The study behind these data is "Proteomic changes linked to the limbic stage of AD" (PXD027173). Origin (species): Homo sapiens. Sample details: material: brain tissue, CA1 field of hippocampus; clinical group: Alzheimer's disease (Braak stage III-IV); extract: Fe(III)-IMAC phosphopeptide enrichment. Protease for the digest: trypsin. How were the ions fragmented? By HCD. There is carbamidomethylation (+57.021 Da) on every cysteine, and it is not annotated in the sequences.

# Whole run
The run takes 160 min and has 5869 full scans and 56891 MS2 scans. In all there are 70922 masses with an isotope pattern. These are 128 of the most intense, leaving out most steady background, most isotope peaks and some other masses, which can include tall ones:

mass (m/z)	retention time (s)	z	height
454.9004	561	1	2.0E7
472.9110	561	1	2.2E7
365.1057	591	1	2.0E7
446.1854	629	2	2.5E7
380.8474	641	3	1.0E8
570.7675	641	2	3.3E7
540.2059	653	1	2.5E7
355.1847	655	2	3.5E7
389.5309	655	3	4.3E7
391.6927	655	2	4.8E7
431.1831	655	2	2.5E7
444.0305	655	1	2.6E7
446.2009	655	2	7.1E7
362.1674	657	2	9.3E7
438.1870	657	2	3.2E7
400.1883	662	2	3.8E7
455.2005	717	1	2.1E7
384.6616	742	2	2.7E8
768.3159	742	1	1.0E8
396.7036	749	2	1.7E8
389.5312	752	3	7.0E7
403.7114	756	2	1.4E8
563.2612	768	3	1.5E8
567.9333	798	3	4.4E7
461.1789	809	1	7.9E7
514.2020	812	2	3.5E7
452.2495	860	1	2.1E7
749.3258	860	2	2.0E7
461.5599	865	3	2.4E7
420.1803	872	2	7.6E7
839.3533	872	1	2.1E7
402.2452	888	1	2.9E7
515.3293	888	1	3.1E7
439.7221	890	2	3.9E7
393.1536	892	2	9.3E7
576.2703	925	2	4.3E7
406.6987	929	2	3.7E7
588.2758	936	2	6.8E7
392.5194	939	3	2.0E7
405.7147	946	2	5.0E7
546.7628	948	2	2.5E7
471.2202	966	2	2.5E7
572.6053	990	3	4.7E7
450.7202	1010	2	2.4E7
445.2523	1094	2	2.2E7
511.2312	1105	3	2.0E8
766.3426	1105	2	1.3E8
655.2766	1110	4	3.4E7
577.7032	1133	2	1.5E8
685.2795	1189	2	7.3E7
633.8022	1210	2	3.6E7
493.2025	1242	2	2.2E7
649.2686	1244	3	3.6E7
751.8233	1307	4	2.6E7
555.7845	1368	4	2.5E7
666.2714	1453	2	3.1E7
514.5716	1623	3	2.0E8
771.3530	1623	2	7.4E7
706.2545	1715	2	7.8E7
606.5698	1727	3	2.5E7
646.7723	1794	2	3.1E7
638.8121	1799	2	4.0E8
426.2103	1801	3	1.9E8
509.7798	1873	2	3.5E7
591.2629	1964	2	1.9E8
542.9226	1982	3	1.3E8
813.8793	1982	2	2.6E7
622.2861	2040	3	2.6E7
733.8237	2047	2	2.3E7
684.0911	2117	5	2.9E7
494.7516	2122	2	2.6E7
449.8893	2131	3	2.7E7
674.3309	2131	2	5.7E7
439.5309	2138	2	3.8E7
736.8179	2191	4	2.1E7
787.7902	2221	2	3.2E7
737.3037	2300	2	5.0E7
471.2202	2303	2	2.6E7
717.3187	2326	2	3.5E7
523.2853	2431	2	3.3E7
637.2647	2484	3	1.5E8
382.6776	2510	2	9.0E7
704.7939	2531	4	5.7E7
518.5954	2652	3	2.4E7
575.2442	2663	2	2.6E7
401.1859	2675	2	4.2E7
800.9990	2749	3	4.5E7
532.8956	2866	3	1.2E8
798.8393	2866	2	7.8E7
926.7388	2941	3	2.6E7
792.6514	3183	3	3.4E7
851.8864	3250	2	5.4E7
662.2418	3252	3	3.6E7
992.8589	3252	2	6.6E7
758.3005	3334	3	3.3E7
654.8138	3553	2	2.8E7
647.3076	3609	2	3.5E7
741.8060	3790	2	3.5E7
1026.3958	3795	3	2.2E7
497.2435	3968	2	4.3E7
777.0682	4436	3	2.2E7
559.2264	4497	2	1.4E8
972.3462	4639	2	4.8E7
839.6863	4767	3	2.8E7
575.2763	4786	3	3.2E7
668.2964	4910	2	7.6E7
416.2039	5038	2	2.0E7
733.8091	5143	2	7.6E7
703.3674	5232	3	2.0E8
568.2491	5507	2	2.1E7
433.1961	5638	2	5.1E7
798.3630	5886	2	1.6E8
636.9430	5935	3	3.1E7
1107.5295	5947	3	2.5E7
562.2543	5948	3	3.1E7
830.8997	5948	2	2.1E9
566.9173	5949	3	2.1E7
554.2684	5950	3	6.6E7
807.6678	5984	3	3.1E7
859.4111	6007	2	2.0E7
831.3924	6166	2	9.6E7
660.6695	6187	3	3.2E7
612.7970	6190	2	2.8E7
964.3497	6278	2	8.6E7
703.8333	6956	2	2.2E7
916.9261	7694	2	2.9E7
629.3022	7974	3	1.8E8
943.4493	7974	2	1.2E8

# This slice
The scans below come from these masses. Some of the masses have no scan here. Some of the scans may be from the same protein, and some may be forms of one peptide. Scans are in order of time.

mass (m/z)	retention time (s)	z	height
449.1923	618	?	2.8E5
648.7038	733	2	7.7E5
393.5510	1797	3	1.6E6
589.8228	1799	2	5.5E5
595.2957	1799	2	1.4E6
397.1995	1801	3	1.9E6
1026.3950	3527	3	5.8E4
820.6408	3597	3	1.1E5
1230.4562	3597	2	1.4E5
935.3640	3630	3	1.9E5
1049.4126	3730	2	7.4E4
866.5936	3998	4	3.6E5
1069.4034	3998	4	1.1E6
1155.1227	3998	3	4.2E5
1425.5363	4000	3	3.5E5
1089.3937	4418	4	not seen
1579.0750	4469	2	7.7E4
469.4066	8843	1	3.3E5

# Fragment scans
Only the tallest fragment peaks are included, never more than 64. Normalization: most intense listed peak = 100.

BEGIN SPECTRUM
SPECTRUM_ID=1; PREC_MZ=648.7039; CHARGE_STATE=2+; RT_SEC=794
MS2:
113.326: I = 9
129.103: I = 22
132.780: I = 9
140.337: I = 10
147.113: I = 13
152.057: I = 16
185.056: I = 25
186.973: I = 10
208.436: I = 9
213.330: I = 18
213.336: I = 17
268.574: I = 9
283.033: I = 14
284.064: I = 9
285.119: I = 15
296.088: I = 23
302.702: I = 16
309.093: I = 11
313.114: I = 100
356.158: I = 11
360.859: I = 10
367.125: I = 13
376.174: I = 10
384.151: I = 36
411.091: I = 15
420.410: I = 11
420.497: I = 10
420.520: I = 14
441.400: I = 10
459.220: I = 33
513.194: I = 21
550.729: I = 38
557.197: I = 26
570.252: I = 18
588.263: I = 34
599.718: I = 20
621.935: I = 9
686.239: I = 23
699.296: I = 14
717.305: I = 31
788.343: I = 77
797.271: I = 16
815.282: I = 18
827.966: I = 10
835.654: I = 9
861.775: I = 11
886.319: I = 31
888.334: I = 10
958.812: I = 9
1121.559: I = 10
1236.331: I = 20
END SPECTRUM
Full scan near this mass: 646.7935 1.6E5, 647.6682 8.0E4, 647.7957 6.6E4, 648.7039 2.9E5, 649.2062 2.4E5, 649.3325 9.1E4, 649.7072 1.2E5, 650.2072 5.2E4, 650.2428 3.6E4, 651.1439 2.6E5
Peak identities: 129.103 (y1-18), 147.113 (y1), 185.056 (b2-98), 283.033 (b2), 313.114 (b3-98), 384.151 (b4-98), 411.091 (b3), 459.220 (y5-98), 513.194 (b5-98), 557.197 (y5), 588.263 (y6-98), 599.718 (precursor-98^2), 686.239 (y6), 717.305 (y7-98), 788.343 (y8-98), 797.271 (y7-18), 815.282 (y7), 886.319 (y8)
Best match: S(+79.97)DQAEEGGS(+79.97)EK
Certainty: confident

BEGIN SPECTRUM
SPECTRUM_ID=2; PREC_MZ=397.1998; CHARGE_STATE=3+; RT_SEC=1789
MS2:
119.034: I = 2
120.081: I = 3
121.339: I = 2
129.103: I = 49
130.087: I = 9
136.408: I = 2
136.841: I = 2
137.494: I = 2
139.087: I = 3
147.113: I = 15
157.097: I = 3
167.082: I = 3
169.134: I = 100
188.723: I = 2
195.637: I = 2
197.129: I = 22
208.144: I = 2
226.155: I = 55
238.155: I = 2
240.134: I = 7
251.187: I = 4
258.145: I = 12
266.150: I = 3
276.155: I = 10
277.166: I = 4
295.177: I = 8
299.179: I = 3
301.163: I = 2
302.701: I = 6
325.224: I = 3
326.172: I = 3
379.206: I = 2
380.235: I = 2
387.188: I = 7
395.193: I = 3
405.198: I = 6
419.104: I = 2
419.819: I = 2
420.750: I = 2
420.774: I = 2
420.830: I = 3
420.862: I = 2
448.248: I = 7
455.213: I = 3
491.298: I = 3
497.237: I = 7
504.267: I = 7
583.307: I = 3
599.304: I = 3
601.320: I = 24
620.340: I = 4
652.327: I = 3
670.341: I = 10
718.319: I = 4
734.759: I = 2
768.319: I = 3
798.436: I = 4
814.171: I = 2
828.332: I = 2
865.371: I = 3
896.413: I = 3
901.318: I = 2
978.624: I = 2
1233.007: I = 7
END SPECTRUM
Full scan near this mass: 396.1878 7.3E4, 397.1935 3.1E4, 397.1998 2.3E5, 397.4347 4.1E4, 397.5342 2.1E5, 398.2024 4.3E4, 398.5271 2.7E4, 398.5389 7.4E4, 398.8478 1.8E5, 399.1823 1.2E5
Peak identities: 129.103 (y1-18), 130.087 (y1-17), 147.113 (y1), 169.134 (a2), 197.129 (b2), 226.155 (int PK), 258.145 (y2-18), 276.155 (y2), 301.163 (y5^2), 325.224 (int VPK), 326.172 (int PVE), 387.188 (y3-18), 405.198 (y3), 448.248 (y8-98^2), 455.213 (int PVEE), 491.298 (b5-98), 497.237 (y8^2), 504.267 (y4), 583.307 (y5-18), 601.320 (y5), 670.341 (y6-98), 718.319 (int PKS(+79.97)PVE), 768.319 (y6), 798.436 (y7-98), 896.413 (y7)
Best match: PVPKS(+79.97)PVEEK
Certainty: confident

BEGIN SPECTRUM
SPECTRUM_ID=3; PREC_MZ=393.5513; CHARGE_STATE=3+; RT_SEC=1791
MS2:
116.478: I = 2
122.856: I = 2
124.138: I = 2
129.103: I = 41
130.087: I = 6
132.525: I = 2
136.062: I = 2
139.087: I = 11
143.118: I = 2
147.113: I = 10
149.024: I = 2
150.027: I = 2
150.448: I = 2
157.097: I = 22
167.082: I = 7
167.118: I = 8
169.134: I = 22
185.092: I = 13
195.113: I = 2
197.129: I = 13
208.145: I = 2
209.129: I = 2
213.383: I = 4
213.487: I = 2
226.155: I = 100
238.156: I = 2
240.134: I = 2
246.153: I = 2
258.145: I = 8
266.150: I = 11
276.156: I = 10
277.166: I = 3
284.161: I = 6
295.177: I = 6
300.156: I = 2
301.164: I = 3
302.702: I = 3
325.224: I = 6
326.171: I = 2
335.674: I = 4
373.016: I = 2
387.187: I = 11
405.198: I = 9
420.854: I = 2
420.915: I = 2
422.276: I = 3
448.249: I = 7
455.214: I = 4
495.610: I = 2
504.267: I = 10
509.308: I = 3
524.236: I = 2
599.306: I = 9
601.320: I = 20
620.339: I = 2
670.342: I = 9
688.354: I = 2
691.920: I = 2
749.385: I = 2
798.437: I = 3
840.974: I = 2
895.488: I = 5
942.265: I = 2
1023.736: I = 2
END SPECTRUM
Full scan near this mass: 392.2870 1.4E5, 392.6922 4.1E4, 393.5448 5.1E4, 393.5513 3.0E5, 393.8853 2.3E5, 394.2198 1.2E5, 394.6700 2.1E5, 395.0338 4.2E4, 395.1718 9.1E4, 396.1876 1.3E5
Compared with scan 2, this peptide measures about 10.95 Da lighter. Shared peaks include that scan's y1, y2, y3, y4, y5 and y5^2.
Peak identities: 129.103 (y1-18), 130.087 (y1-17), 147.113 (y1), 157.097 (a2), 167.082 (b2-18), 185.092 (b2), 246.153 (b5-18^2), 258.145 (y2-18), 266.150 (b3-18), 276.156 (y2), 277.166 (int PKS(-18.01)-18), 284.161 (b3), 295.177 (int PKS(-18.01)), 301.164 (y5^2), 325.224 (int VPK), 326.171 (int PVE), 335.674 (y6^2), 387.187 (y3-18), 405.198 (y3), 422.276 (int PVPK), 448.249 (y8^2), 455.214 (int PVEE), 504.267 (y4), 509.308 (b5), 601.320 (y5), 620.339 (int PKS(-18.01)PVE), 670.342 (y6), 798.437 (y7), 895.488 (y8)
Best match: SPVPKS(-18.01)PVEEK
Certainty: probable

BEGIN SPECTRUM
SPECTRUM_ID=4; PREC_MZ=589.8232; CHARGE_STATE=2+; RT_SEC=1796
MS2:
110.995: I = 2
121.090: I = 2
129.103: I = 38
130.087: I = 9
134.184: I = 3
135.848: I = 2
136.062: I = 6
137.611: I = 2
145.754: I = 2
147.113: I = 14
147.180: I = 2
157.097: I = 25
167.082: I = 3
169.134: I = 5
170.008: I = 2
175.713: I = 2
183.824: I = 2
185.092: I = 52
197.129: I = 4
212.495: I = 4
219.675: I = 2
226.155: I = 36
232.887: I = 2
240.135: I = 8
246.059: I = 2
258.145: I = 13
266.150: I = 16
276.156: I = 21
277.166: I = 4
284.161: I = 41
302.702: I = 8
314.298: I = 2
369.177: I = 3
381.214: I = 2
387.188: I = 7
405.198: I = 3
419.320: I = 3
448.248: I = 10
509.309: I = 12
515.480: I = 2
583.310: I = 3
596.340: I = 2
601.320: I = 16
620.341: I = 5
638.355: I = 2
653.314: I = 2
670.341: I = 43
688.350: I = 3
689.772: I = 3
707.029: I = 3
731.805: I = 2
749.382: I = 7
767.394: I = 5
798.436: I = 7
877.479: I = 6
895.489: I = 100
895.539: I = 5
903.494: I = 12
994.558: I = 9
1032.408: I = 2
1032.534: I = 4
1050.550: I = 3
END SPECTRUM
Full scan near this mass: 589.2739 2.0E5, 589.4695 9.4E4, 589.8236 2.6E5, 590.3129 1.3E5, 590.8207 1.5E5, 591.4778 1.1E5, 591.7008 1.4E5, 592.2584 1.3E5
Same neutral mass as scan 3, in a different charge state and at about the same time. Recurring here: scan 3's y1, y2, y3, y5, y6, y7, y8 and y8^2.
Peak identities: 129.103 (y1-18), 130.087 (y1-17), 147.113 (y1), 157.097 (a2), 167.082 (b2-18), 169.134 (int PV-28), 185.092 (b2), 197.129 (int PV), 226.155 (int PK), 258.145 (y2-18), 266.150 (b3-18), 276.156 (y2), 284.161 (b3), 381.214 (b4), 387.188 (y3-18), 405.198 (y3), 448.248 (y8^2), 509.309 (b5), 583.310 (y5-18), 601.320 (y5), 620.341 (int PKS(-18.01)PVE), 653.314 (y6-17), 670.341 (y6), 798.436 (y7), 877.479 (y8-18), 895.489 (y8), 903.494 (b9), 994.558 (y9), 1032.534 (b10)
Best match: SPVPKS(-18.01)PVEEK
Certainty: probable
Runners-up: SPVPKSPVE(-18.01)EK - unlikely
The fragments leave the site open.

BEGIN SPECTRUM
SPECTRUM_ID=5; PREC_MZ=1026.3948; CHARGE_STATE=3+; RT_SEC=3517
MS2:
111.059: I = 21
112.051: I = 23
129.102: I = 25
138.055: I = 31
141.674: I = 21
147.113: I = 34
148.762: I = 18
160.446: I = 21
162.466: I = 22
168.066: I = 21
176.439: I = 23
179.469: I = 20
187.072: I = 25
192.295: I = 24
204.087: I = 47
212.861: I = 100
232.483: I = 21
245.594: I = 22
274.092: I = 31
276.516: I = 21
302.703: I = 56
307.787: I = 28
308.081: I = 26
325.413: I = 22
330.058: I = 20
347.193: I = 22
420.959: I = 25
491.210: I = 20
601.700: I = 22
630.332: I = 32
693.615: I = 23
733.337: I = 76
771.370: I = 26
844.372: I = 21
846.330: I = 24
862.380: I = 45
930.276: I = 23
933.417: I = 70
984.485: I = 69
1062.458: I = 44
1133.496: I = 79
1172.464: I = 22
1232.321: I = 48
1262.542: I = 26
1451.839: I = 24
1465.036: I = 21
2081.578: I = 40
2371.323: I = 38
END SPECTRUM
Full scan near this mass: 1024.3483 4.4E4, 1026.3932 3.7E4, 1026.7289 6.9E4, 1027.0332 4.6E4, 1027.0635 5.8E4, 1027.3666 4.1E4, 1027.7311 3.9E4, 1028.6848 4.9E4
Peak identities: 129.102 (y1-18), 147.113 (y1), 187.072 (b2), 347.193 (y3), 733.337 (y7), 844.372 (y8-18), 862.380 (y8), 933.417 (y9), 1062.458 (y10), 1133.496 (y11), 1172.464 (b11-98), 1262.542 (y12)
Best match: EGSS(+79.97)EKEEGEQEEGETEAEAEGEEAEAK
Certainty: possible
Runners-up: EGS(+79.97)SEKEEGEQEEGETEAEAEGEEAEAK - possible
The fragments leave the site open.

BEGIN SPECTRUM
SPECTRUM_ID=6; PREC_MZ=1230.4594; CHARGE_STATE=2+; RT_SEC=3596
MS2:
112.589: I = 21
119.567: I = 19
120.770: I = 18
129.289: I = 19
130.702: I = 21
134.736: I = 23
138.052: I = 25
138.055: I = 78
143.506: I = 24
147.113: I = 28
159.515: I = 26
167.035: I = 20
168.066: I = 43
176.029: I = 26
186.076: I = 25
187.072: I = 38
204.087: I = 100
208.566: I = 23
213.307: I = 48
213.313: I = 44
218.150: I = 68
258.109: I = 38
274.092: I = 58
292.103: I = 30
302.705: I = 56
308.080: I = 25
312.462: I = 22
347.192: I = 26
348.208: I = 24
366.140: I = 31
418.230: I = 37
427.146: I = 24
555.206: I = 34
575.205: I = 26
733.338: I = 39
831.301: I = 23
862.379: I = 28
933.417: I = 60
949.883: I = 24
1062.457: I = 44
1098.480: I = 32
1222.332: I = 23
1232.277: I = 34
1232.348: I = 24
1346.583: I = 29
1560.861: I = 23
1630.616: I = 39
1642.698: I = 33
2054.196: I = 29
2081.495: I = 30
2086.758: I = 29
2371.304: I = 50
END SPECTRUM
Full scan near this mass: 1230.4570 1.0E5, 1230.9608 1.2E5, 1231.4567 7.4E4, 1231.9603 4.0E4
Peak identities: 147.113 (y1), 218.150 (y2), 258.109 (int AEG), 347.192 (y3), 418.230 (y4), 427.146 (b4-18), 555.206 (b5-18), 733.338 (y7), 831.301 (b7), 862.379 (y8), 933.417 (y9), 1062.457 (y10)
Best match: EEGEQEEGET(+79.97)EAEAEGEEAEAK
Certainty: probable

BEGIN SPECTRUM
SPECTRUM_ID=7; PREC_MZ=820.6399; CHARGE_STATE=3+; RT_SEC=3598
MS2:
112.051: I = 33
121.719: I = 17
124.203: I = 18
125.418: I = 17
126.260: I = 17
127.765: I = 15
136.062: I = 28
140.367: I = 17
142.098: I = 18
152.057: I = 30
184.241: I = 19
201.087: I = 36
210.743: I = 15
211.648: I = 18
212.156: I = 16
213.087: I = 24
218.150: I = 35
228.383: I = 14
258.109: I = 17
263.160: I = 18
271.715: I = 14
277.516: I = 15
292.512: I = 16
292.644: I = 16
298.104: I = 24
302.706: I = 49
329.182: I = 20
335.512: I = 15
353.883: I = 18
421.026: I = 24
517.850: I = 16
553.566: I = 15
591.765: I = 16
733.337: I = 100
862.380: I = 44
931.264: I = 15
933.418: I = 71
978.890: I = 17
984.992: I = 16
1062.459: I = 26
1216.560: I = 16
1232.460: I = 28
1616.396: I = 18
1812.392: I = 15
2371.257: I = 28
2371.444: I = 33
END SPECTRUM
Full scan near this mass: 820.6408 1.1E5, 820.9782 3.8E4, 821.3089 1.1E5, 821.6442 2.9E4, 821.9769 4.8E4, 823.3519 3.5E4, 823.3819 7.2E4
The same neutral mass as scan 6, in a different charge state and at about the same time. Recurring here: that scan's y2, y7, y8, y9 and y10.
Peak identities: 218.150 (y2), 258.109 (int AEG), 298.104 (b3-18), 329.182 (y3-18), 733.337 (y7), 862.380 (y8), 933.418 (y9), 1062.459 (y10)
Best match: EEGEQEEGET(+79.97)EAEAEGEEAEAK
Certainty: possible

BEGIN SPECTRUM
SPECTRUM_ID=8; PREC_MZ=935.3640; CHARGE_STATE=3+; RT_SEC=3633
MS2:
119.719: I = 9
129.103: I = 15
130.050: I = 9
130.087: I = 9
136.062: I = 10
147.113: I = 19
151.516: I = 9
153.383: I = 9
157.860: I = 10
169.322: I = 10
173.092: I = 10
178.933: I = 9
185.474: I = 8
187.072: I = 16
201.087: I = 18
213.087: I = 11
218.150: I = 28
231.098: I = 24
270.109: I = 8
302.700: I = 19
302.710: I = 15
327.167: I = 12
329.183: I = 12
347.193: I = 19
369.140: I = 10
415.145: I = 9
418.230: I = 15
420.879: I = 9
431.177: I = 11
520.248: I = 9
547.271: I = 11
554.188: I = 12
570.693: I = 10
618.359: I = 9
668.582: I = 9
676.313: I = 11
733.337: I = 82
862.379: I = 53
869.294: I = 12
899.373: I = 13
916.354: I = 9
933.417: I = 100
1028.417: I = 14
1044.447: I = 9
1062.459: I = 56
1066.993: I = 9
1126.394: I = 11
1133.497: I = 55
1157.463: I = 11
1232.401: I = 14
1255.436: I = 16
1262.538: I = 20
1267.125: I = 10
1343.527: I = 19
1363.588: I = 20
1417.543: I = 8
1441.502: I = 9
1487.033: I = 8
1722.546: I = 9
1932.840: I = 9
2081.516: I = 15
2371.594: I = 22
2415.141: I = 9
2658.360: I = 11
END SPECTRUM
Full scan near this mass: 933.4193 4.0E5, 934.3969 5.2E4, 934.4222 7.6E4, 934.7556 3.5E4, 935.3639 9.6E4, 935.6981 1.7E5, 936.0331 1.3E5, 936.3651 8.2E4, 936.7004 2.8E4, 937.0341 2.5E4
Against scan 6, the neutral mass is about 344.17 Da heavier. Shared peaks include that scan's y1, y2, y3, y4, y7, y8, y9 and y10.
Peak identities: 129.103 (y1-18), 130.087 (y1-17), 147.113 (y1), 173.092 (int EA-28), 187.072 (int EG), 201.087 (int EA), 213.087 (int ET-18), 218.150 (y2), 231.098 (int ET), 327.167 (b3-98), 329.183 (y3-18), 347.193 (y3), 418.230 (y4), 431.177 (int ETEA), 547.271 (y5), 554.188 (b4), 676.313 (y6), 733.337 (y7), 862.379 (y8), 869.294 (b7), 899.373 (b8-98), 933.417 (y9), 1028.417 (b9-98), 1044.447 (y10-18), 1062.459 (y10), 1126.394 (b9), 1133.497 (y11), 1157.463 (b10-98), 1255.436 (b10), 1262.538 (y12), 1343.527 (b12-98), 1363.588 (y13), 1441.502 (b12)
Best match: S(+79.97)EKEEGEQEEGETEAEAEGEEAEAK
Certainty: confident

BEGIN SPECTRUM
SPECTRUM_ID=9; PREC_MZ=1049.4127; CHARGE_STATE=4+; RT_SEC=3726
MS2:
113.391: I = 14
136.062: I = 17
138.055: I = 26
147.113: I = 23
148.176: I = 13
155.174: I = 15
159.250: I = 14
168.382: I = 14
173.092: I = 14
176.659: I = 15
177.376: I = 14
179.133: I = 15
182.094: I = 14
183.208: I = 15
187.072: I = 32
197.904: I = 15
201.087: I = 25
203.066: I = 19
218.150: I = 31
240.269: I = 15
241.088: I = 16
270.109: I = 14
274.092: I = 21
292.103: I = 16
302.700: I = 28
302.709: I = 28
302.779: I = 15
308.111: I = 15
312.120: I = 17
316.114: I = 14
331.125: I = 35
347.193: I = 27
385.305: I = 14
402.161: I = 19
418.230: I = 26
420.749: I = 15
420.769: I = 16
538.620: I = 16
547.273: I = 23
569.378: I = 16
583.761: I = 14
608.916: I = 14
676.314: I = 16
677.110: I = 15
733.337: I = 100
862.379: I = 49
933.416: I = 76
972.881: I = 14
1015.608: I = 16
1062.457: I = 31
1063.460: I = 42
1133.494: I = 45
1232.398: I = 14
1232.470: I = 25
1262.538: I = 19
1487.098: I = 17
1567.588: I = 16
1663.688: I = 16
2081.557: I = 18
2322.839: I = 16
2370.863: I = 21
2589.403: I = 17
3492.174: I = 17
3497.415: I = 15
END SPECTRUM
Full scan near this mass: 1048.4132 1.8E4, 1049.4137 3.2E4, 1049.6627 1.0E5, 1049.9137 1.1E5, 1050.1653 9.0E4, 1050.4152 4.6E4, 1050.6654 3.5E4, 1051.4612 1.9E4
Peak identities: 147.113 (y1), 173.092 (int AE-28), 187.072 (int EG), 201.087 (int AE), 203.066 (b2), 218.150 (y2), 316.114 (int EEG), 331.125 (b3), 347.193 (y3), 402.161 (b4), 418.230 (y4), 547.273 (y5), 676.314 (y6), 733.337 (y7), 862.379 (y8), 933.416 (y9), 1062.457 (y10), 1063.460 (y10 isotope), 1133.494 (y11), 1262.538 (y12), 2370.863 (b22-17)
Best match: SDQAEEGGS(+79.97)EKEGSSEKEEGEQEEGETEAEAEGEEAEAK
Certainty: unlikely
Runners-up: SDQAEEGGSEKEGS(+79.97)SEKEEGEQEEGETEAEAEGEEAEAK - unlikely; SDQAEEGGSEKEGSS(+79.97)EKEEGEQEEGETEAEAEGEEAEAK - unlikely
The fragments leave the site open.

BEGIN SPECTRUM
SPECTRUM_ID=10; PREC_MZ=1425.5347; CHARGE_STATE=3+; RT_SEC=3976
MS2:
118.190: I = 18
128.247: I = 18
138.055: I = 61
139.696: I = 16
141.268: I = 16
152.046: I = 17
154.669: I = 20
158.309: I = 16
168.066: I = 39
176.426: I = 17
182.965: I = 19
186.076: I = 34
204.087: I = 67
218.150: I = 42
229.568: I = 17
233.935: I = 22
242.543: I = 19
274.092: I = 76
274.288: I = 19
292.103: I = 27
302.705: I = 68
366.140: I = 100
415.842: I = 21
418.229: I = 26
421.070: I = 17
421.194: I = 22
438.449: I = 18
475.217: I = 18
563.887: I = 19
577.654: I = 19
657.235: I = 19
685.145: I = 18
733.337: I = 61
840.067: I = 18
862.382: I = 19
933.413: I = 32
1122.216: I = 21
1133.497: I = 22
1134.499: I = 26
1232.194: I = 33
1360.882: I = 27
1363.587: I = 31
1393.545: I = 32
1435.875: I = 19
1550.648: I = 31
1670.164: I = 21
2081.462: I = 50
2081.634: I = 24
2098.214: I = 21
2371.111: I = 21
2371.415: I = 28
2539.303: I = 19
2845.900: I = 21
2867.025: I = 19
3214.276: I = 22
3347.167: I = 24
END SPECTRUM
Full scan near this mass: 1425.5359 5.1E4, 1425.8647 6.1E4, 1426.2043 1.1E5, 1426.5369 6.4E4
Peak identities: 218.150 (y2), 418.229 (y4), 733.337 (y7), 862.382 (y8), 933.413 (y9), 1133.497 (y11), 1134.499 (y11 isotope), 1363.587 (y13), 1393.545 (y25-18^2)
Best match: S(+79.97)DQAEEGGSEKEGSS(+79.97)EKEEGEQEEGETEAEAEGEEAEAK
Certainty: unlikely
Runners-up: S(+79.97)DQAEEGGSEKEGS(+79.97)SEKEEGEQEEGETEAEAEGEEAEAK - unlikely; S(+79.97)DQAEEGGS(+79.97)EKEGSSEKEEGEQEEGETEAEAEGEEAEAK - unlikely
The fragments leave the site open.

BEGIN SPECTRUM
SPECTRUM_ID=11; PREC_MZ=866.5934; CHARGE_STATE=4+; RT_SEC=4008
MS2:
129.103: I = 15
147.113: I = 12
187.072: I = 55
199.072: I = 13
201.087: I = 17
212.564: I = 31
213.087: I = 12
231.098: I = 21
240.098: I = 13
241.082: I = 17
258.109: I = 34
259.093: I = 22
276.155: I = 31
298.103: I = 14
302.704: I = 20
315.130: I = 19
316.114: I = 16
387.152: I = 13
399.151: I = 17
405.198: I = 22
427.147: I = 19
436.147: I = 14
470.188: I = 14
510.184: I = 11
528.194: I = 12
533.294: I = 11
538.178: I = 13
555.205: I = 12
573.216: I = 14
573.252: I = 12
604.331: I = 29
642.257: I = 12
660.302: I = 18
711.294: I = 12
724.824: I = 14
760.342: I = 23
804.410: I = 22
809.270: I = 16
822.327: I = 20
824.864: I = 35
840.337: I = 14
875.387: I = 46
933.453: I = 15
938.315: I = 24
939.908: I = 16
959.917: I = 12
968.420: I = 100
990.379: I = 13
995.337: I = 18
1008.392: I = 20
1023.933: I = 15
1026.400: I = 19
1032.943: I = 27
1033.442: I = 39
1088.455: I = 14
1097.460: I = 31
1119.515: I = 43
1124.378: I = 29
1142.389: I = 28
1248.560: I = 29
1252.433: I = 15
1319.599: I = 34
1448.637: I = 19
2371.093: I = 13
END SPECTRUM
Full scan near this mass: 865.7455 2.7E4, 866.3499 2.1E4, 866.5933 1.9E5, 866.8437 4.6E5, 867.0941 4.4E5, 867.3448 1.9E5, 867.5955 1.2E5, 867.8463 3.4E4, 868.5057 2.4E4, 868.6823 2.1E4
Peak identities: 129.103 (y1-18), 147.113 (y1), 187.072 (b2), 201.087 (int EA), 213.087 (int ET-18), 231.098 (int ET), 240.098 (int EQ-18), 241.082 (int EE-18), 258.109 (int EQ), 259.093 (int EE), 276.155 (y2), 298.103 (int EEG-18), 315.130 (int GEQ), 316.114 (int EEG), 387.152 (int EQE), 405.198 (y3), 533.294 (y4), 604.331 (y5), 660.302 (y12^2), 724.824 (y13^2), 760.342 (y14^2), 804.410 (y7), 809.270 (b7-18), 824.864 (y15^2), 875.387 (y16^2), 933.453 (y8), 938.315 (b8-18), 939.908 (y17^2), 968.420 (y18^2), 995.337 (b9-18), 1023.933 (y19-18^2), 1032.943 (y19^2), 1033.442 (y19^2 isotope), 1088.455 (y20-18^2), 1097.460 (y20^2), 1119.515 (y10), 1124.378 (b10-18), 1142.389 (b10), 1248.560 (y11), 1252.433 (b11-18), 1319.599 (y12), 1448.637 (y13)
Best match: EGSS(+79.97)EKEEGEQEEGETEAEAEGEEAEAKEEK
Certainty: possible
Runners-up: EGS(+79.97)SEKEEGEQEEGETEAEAEGEEAEAKEEK - unlikely
The fragments leave the site open.

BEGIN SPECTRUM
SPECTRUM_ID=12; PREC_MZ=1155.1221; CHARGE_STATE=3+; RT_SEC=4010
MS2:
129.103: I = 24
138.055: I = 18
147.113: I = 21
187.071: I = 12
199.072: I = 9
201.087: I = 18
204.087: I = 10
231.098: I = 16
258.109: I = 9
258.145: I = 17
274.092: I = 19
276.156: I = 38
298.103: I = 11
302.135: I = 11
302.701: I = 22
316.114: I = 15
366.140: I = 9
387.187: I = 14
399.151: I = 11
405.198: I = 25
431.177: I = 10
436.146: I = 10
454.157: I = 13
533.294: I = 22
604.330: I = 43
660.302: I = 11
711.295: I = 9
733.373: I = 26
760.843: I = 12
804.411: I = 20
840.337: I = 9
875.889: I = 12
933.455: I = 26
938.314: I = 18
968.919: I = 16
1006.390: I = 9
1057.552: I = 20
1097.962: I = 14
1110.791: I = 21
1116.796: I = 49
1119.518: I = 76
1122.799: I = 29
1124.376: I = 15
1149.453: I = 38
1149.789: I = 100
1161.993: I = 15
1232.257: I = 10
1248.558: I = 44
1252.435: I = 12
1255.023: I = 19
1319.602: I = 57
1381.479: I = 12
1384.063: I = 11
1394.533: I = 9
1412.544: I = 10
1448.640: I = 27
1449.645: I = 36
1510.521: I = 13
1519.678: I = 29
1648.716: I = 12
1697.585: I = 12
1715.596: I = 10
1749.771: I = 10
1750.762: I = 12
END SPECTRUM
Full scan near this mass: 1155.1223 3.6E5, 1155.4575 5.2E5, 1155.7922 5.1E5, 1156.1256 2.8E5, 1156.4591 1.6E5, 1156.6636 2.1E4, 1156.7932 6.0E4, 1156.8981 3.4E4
Peak identities: 129.103 (y1-18), 147.113 (y1), 187.071 (b2), 201.087 (int EA), 231.098 (int ET), 258.109 (int EQ), 258.145 (y2-18), 276.156 (y2), 298.103 (int EEG-18), 302.135 (int TEA), 316.114 (int EEG), 387.187 (y3-18), 405.198 (y3), 431.177 (int ETEA), 533.294 (y4), 604.330 (y5), 660.302 (y12^2), 733.373 (y6), 804.411 (y7), 933.455 (y8), 938.314 (b8-18), 1119.518 (y10), 1124.376 (b10-18), 1149.453 (precursor-17^3), 1149.789 (precursor-17^3 isotope), 1248.558 (y11), 1252.435 (b11-18), 1319.602 (y12), 1381.479 (b12-18), 1448.640 (y13), 1449.645 (y13 isotope), 1510.521 (b13-18), 1519.678 (y14), 1648.716 (y15), 1697.585 (b15-17), 1749.771 (y16), 1750.762 (y16 isotope)
Best match: EGSS(+79.97)EKEEGEQEEGETEAEAEGEEAEAKEEK
Certainty: possible
Runners-up: EGS(+79.97)SEKEEGEQEEGETEAEAEGEEAEAKEEK - possible
The fragments leave the site open.

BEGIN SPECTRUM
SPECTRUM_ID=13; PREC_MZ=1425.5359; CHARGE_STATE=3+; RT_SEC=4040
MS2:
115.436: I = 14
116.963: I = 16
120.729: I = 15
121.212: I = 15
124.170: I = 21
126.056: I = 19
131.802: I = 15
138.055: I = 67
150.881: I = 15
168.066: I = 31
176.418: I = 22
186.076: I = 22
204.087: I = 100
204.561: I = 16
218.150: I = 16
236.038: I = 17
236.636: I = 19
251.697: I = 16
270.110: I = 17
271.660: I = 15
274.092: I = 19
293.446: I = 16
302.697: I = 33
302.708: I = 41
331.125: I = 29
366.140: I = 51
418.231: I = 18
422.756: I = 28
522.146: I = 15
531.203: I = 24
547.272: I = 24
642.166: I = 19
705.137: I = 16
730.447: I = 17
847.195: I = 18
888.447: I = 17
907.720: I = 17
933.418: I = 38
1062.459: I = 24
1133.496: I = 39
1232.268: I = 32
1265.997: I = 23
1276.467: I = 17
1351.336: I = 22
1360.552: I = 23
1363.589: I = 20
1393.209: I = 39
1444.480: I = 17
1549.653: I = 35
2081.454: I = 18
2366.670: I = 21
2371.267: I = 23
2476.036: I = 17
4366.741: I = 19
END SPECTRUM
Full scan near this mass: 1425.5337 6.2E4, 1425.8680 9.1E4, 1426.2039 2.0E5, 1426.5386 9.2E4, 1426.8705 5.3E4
Peak identities: 218.150 (y2), 331.125 (b3), 418.231 (y4), 531.203 (b5), 547.272 (y5), 933.418 (y9), 1062.459 (y10), 1133.496 (y11), 1363.589 (y13), 1549.653 (y15)
Best match: SDQAEEGGS(+79.97)EKEGSS(+79.97)EKEEGEQEEGETEAEAEGEEAEAK
Certainty: unlikely
Runners-up: SDQAEEGGS(+79.97)EKEGS(+79.97)SEKEEGEQEEGETEAEAEGEEAEAK - unlikely; SDQAEEGGSEKEGS(+79.97)S(+79.97)EKEEGEQEEGETEAEAEGEEAEAK - unlikely
The fragments leave the site open.

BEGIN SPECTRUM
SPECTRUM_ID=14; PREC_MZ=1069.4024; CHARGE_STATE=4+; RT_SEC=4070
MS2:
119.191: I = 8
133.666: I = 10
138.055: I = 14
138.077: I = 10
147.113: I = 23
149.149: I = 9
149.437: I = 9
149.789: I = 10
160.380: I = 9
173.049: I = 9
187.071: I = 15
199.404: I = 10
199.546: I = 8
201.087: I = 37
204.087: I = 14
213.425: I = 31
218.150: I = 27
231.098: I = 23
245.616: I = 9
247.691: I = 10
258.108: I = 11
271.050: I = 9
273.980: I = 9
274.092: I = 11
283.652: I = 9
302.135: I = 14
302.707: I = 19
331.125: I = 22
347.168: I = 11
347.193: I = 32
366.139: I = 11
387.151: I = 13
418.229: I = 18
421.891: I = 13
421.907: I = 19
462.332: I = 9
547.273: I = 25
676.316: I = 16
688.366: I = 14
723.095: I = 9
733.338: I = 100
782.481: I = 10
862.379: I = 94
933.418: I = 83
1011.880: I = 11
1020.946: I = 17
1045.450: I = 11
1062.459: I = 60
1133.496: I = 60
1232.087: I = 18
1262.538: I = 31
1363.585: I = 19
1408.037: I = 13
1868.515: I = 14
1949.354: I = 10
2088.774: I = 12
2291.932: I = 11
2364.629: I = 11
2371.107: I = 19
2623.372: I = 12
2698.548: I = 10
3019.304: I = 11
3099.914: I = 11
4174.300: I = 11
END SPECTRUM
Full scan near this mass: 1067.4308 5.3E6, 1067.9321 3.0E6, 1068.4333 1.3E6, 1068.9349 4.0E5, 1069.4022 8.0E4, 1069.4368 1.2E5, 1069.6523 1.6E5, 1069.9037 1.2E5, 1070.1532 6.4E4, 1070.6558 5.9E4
Peak identities: 147.113 (y1), 187.071 (int EG), 201.087 (int AE), 218.150 (y2), 231.098 (int ET), 258.108 (int EQ), 302.135 (int TEA), 331.125 (b3), 347.193 (y3), 387.151 (int EQE), 418.229 (y4), 547.273 (y5), 676.316 (y6), 733.338 (y7), 862.379 (y8), 933.418 (y9), 1062.459 (y10), 1133.496 (y11), 1262.538 (y12), 1363.585 (y13)
Best match: SDQAEEGGS(+79.97)EKEGS(+79.97)SEKEEGEQEEGETEAEAEGEEAEAK
Certainty: unlikely
Runners-up: SDQAEEGGS(+79.97)EKEGSS(+79.97)EKEEGEQEEGETEAEAEGEEAEAK - unlikely; SDQAEEGGSEKEGS(+79.97)S(+79.97)EKEEGEQEEGETEAEAEGEEAEAK - unlikely
The fragments leave the site open.

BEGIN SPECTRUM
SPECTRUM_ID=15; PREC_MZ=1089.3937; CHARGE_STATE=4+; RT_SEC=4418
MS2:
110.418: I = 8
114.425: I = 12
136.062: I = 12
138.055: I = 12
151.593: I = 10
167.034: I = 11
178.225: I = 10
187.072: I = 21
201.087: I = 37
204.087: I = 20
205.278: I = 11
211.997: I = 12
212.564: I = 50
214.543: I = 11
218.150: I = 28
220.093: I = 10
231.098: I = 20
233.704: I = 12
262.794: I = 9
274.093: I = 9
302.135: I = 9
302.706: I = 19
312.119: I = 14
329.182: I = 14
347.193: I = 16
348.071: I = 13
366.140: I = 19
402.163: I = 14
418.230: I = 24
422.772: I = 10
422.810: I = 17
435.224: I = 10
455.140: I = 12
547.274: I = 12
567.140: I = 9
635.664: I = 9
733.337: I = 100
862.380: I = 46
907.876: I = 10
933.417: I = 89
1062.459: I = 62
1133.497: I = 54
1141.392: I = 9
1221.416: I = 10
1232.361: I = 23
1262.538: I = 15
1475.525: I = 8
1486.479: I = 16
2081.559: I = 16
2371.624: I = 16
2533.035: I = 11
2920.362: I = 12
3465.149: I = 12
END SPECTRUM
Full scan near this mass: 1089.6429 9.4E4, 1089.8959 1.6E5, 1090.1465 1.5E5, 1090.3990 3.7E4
Relative to scan 8, the neutral mass is about 1550.48 Da heavier. Shared peaks include that scan's y4, y5, y7, y8, y9, y10, y11 and y12.
Peak identities: 187.072 (int EG), 201.087 (int AE), 218.150 (y2), 231.098 (int ET), 302.135 (int TEA), 329.182 (y3-18), 347.193 (y3), 402.163 (b4), 418.230 (y4), 547.274 (y5), 733.337 (y7), 862.380 (y8), 933.417 (y9), 1062.459 (y10), 1133.497 (y11), 1141.392 (b30^3), 1262.538 (y12)
Best match: SDQAEEGGS(+79.97)EKEGS(+79.97)S(+79.97)EKEEGEQEEGETEAEAEGEEAEAK
Certainty: possible

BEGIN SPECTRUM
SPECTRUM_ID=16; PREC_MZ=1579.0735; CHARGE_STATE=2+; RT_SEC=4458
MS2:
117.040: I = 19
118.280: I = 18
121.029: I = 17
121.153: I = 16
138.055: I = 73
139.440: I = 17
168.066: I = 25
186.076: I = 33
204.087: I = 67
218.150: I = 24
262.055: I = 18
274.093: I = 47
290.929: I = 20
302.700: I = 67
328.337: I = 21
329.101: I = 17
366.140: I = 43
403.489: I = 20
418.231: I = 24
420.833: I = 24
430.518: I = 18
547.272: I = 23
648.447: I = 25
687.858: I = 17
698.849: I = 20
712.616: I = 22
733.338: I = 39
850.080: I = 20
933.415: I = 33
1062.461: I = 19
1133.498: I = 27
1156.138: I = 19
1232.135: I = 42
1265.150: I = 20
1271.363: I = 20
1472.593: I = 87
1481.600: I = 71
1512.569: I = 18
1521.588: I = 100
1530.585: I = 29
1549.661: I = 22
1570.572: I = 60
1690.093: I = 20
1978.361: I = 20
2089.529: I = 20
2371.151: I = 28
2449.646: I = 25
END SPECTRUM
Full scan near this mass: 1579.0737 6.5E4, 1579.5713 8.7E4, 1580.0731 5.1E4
Against scan 8, this peptide measures about 353.06 Da heavier. Shared peaks include scan 8's y2, y4, y5, y7, y9, y10 and y11.
Peak identities: 218.150 (y2), 418.231 (y4), 547.272 (y5), 733.338 (y7), 933.415 (y9), 1062.461 (y10), 1133.498 (y11), 1549.661 (y15), 1570.572 (precursor-17^2)
Best match: EGS(+79.97)S(+79.97)EKEEGEQEEGETEAEAEGEEAEAK
Certainty: probable

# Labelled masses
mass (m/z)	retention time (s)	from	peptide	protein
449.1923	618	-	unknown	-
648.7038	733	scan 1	S(+79.97)DQAEEGGS(+79.97)EK	NEFM
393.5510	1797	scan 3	SPVPKS(-18.01)PVEEK	NEFM
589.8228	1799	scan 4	SPVPKS(-18.01)PVEEK (site uncertain)	NEFM
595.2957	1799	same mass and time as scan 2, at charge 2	PVPKS(+79.97)PVEEK	NEFM
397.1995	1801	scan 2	PVPKS(+79.97)PVEEK	NEFM
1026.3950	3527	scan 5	EGSS(+79.97)EKEEGEQEEGETEAEAEGEEAEAK (site uncertain)	NEFM
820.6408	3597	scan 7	EEGEQEEGET(+79.97)EAEAEGEEAEAK (uncertain)	NEFM, if the peptide is right
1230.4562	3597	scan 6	EEGEQEEGET(+79.97)EAEAEGEEAEAK	NEFM
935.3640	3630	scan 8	S(+79.97)EKEEGEQEEGETEAEAEGEEAEAK	NEFM
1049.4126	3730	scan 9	SDQAEEGGS(+79.97)EKEGSSEKEEGEQEEGETEAEAEGEEAEAK (site uncertain)	NEFM
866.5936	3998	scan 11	EGSS(+79.97)EKEEGEQEEGETEAEAEGEEAEAKEEK (site uncertain)	NEFM
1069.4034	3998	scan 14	SDQAEEGGS(+79.97)EKEGS(+79.97)SEKEEGEQEEGETEAEAEGEEAEAK (site uncertain)	NEFM
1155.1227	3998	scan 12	EGSS(+79.97)EKEEGEQEEGETEAEAEGEEAEAKEEK (site uncertain)	NEFM
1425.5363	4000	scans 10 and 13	SDQAEEGGS(+79.97)EKEGSS(+79.97)EKEEGEQEEGETEAEAEGEEAEAK (site uncertain)	NEFM
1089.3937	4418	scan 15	SDQAEEGGS(+79.97)EKEGS(+79.97)S(+79.97)EKEEGEQEEGETEAEAEGEEAEAK (uncertain)	NEFM, if the peptide is right
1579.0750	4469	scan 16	EGS(+79.97)S(+79.97)EKEEGEQEEGETEAEAEGEEAEAK	NEFM
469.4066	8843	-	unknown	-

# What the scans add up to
- Scans 1, 2, 3, 4, 5, 6, 8, 9, 11, 12, 13, 14 and 16: 8 peptides of Neurofilament medium polypeptide (NEFM, P07197). These scans cover residues 545-586 and 615-625 of its 916 residues. Scans 7, 10 and 15 may belong here too.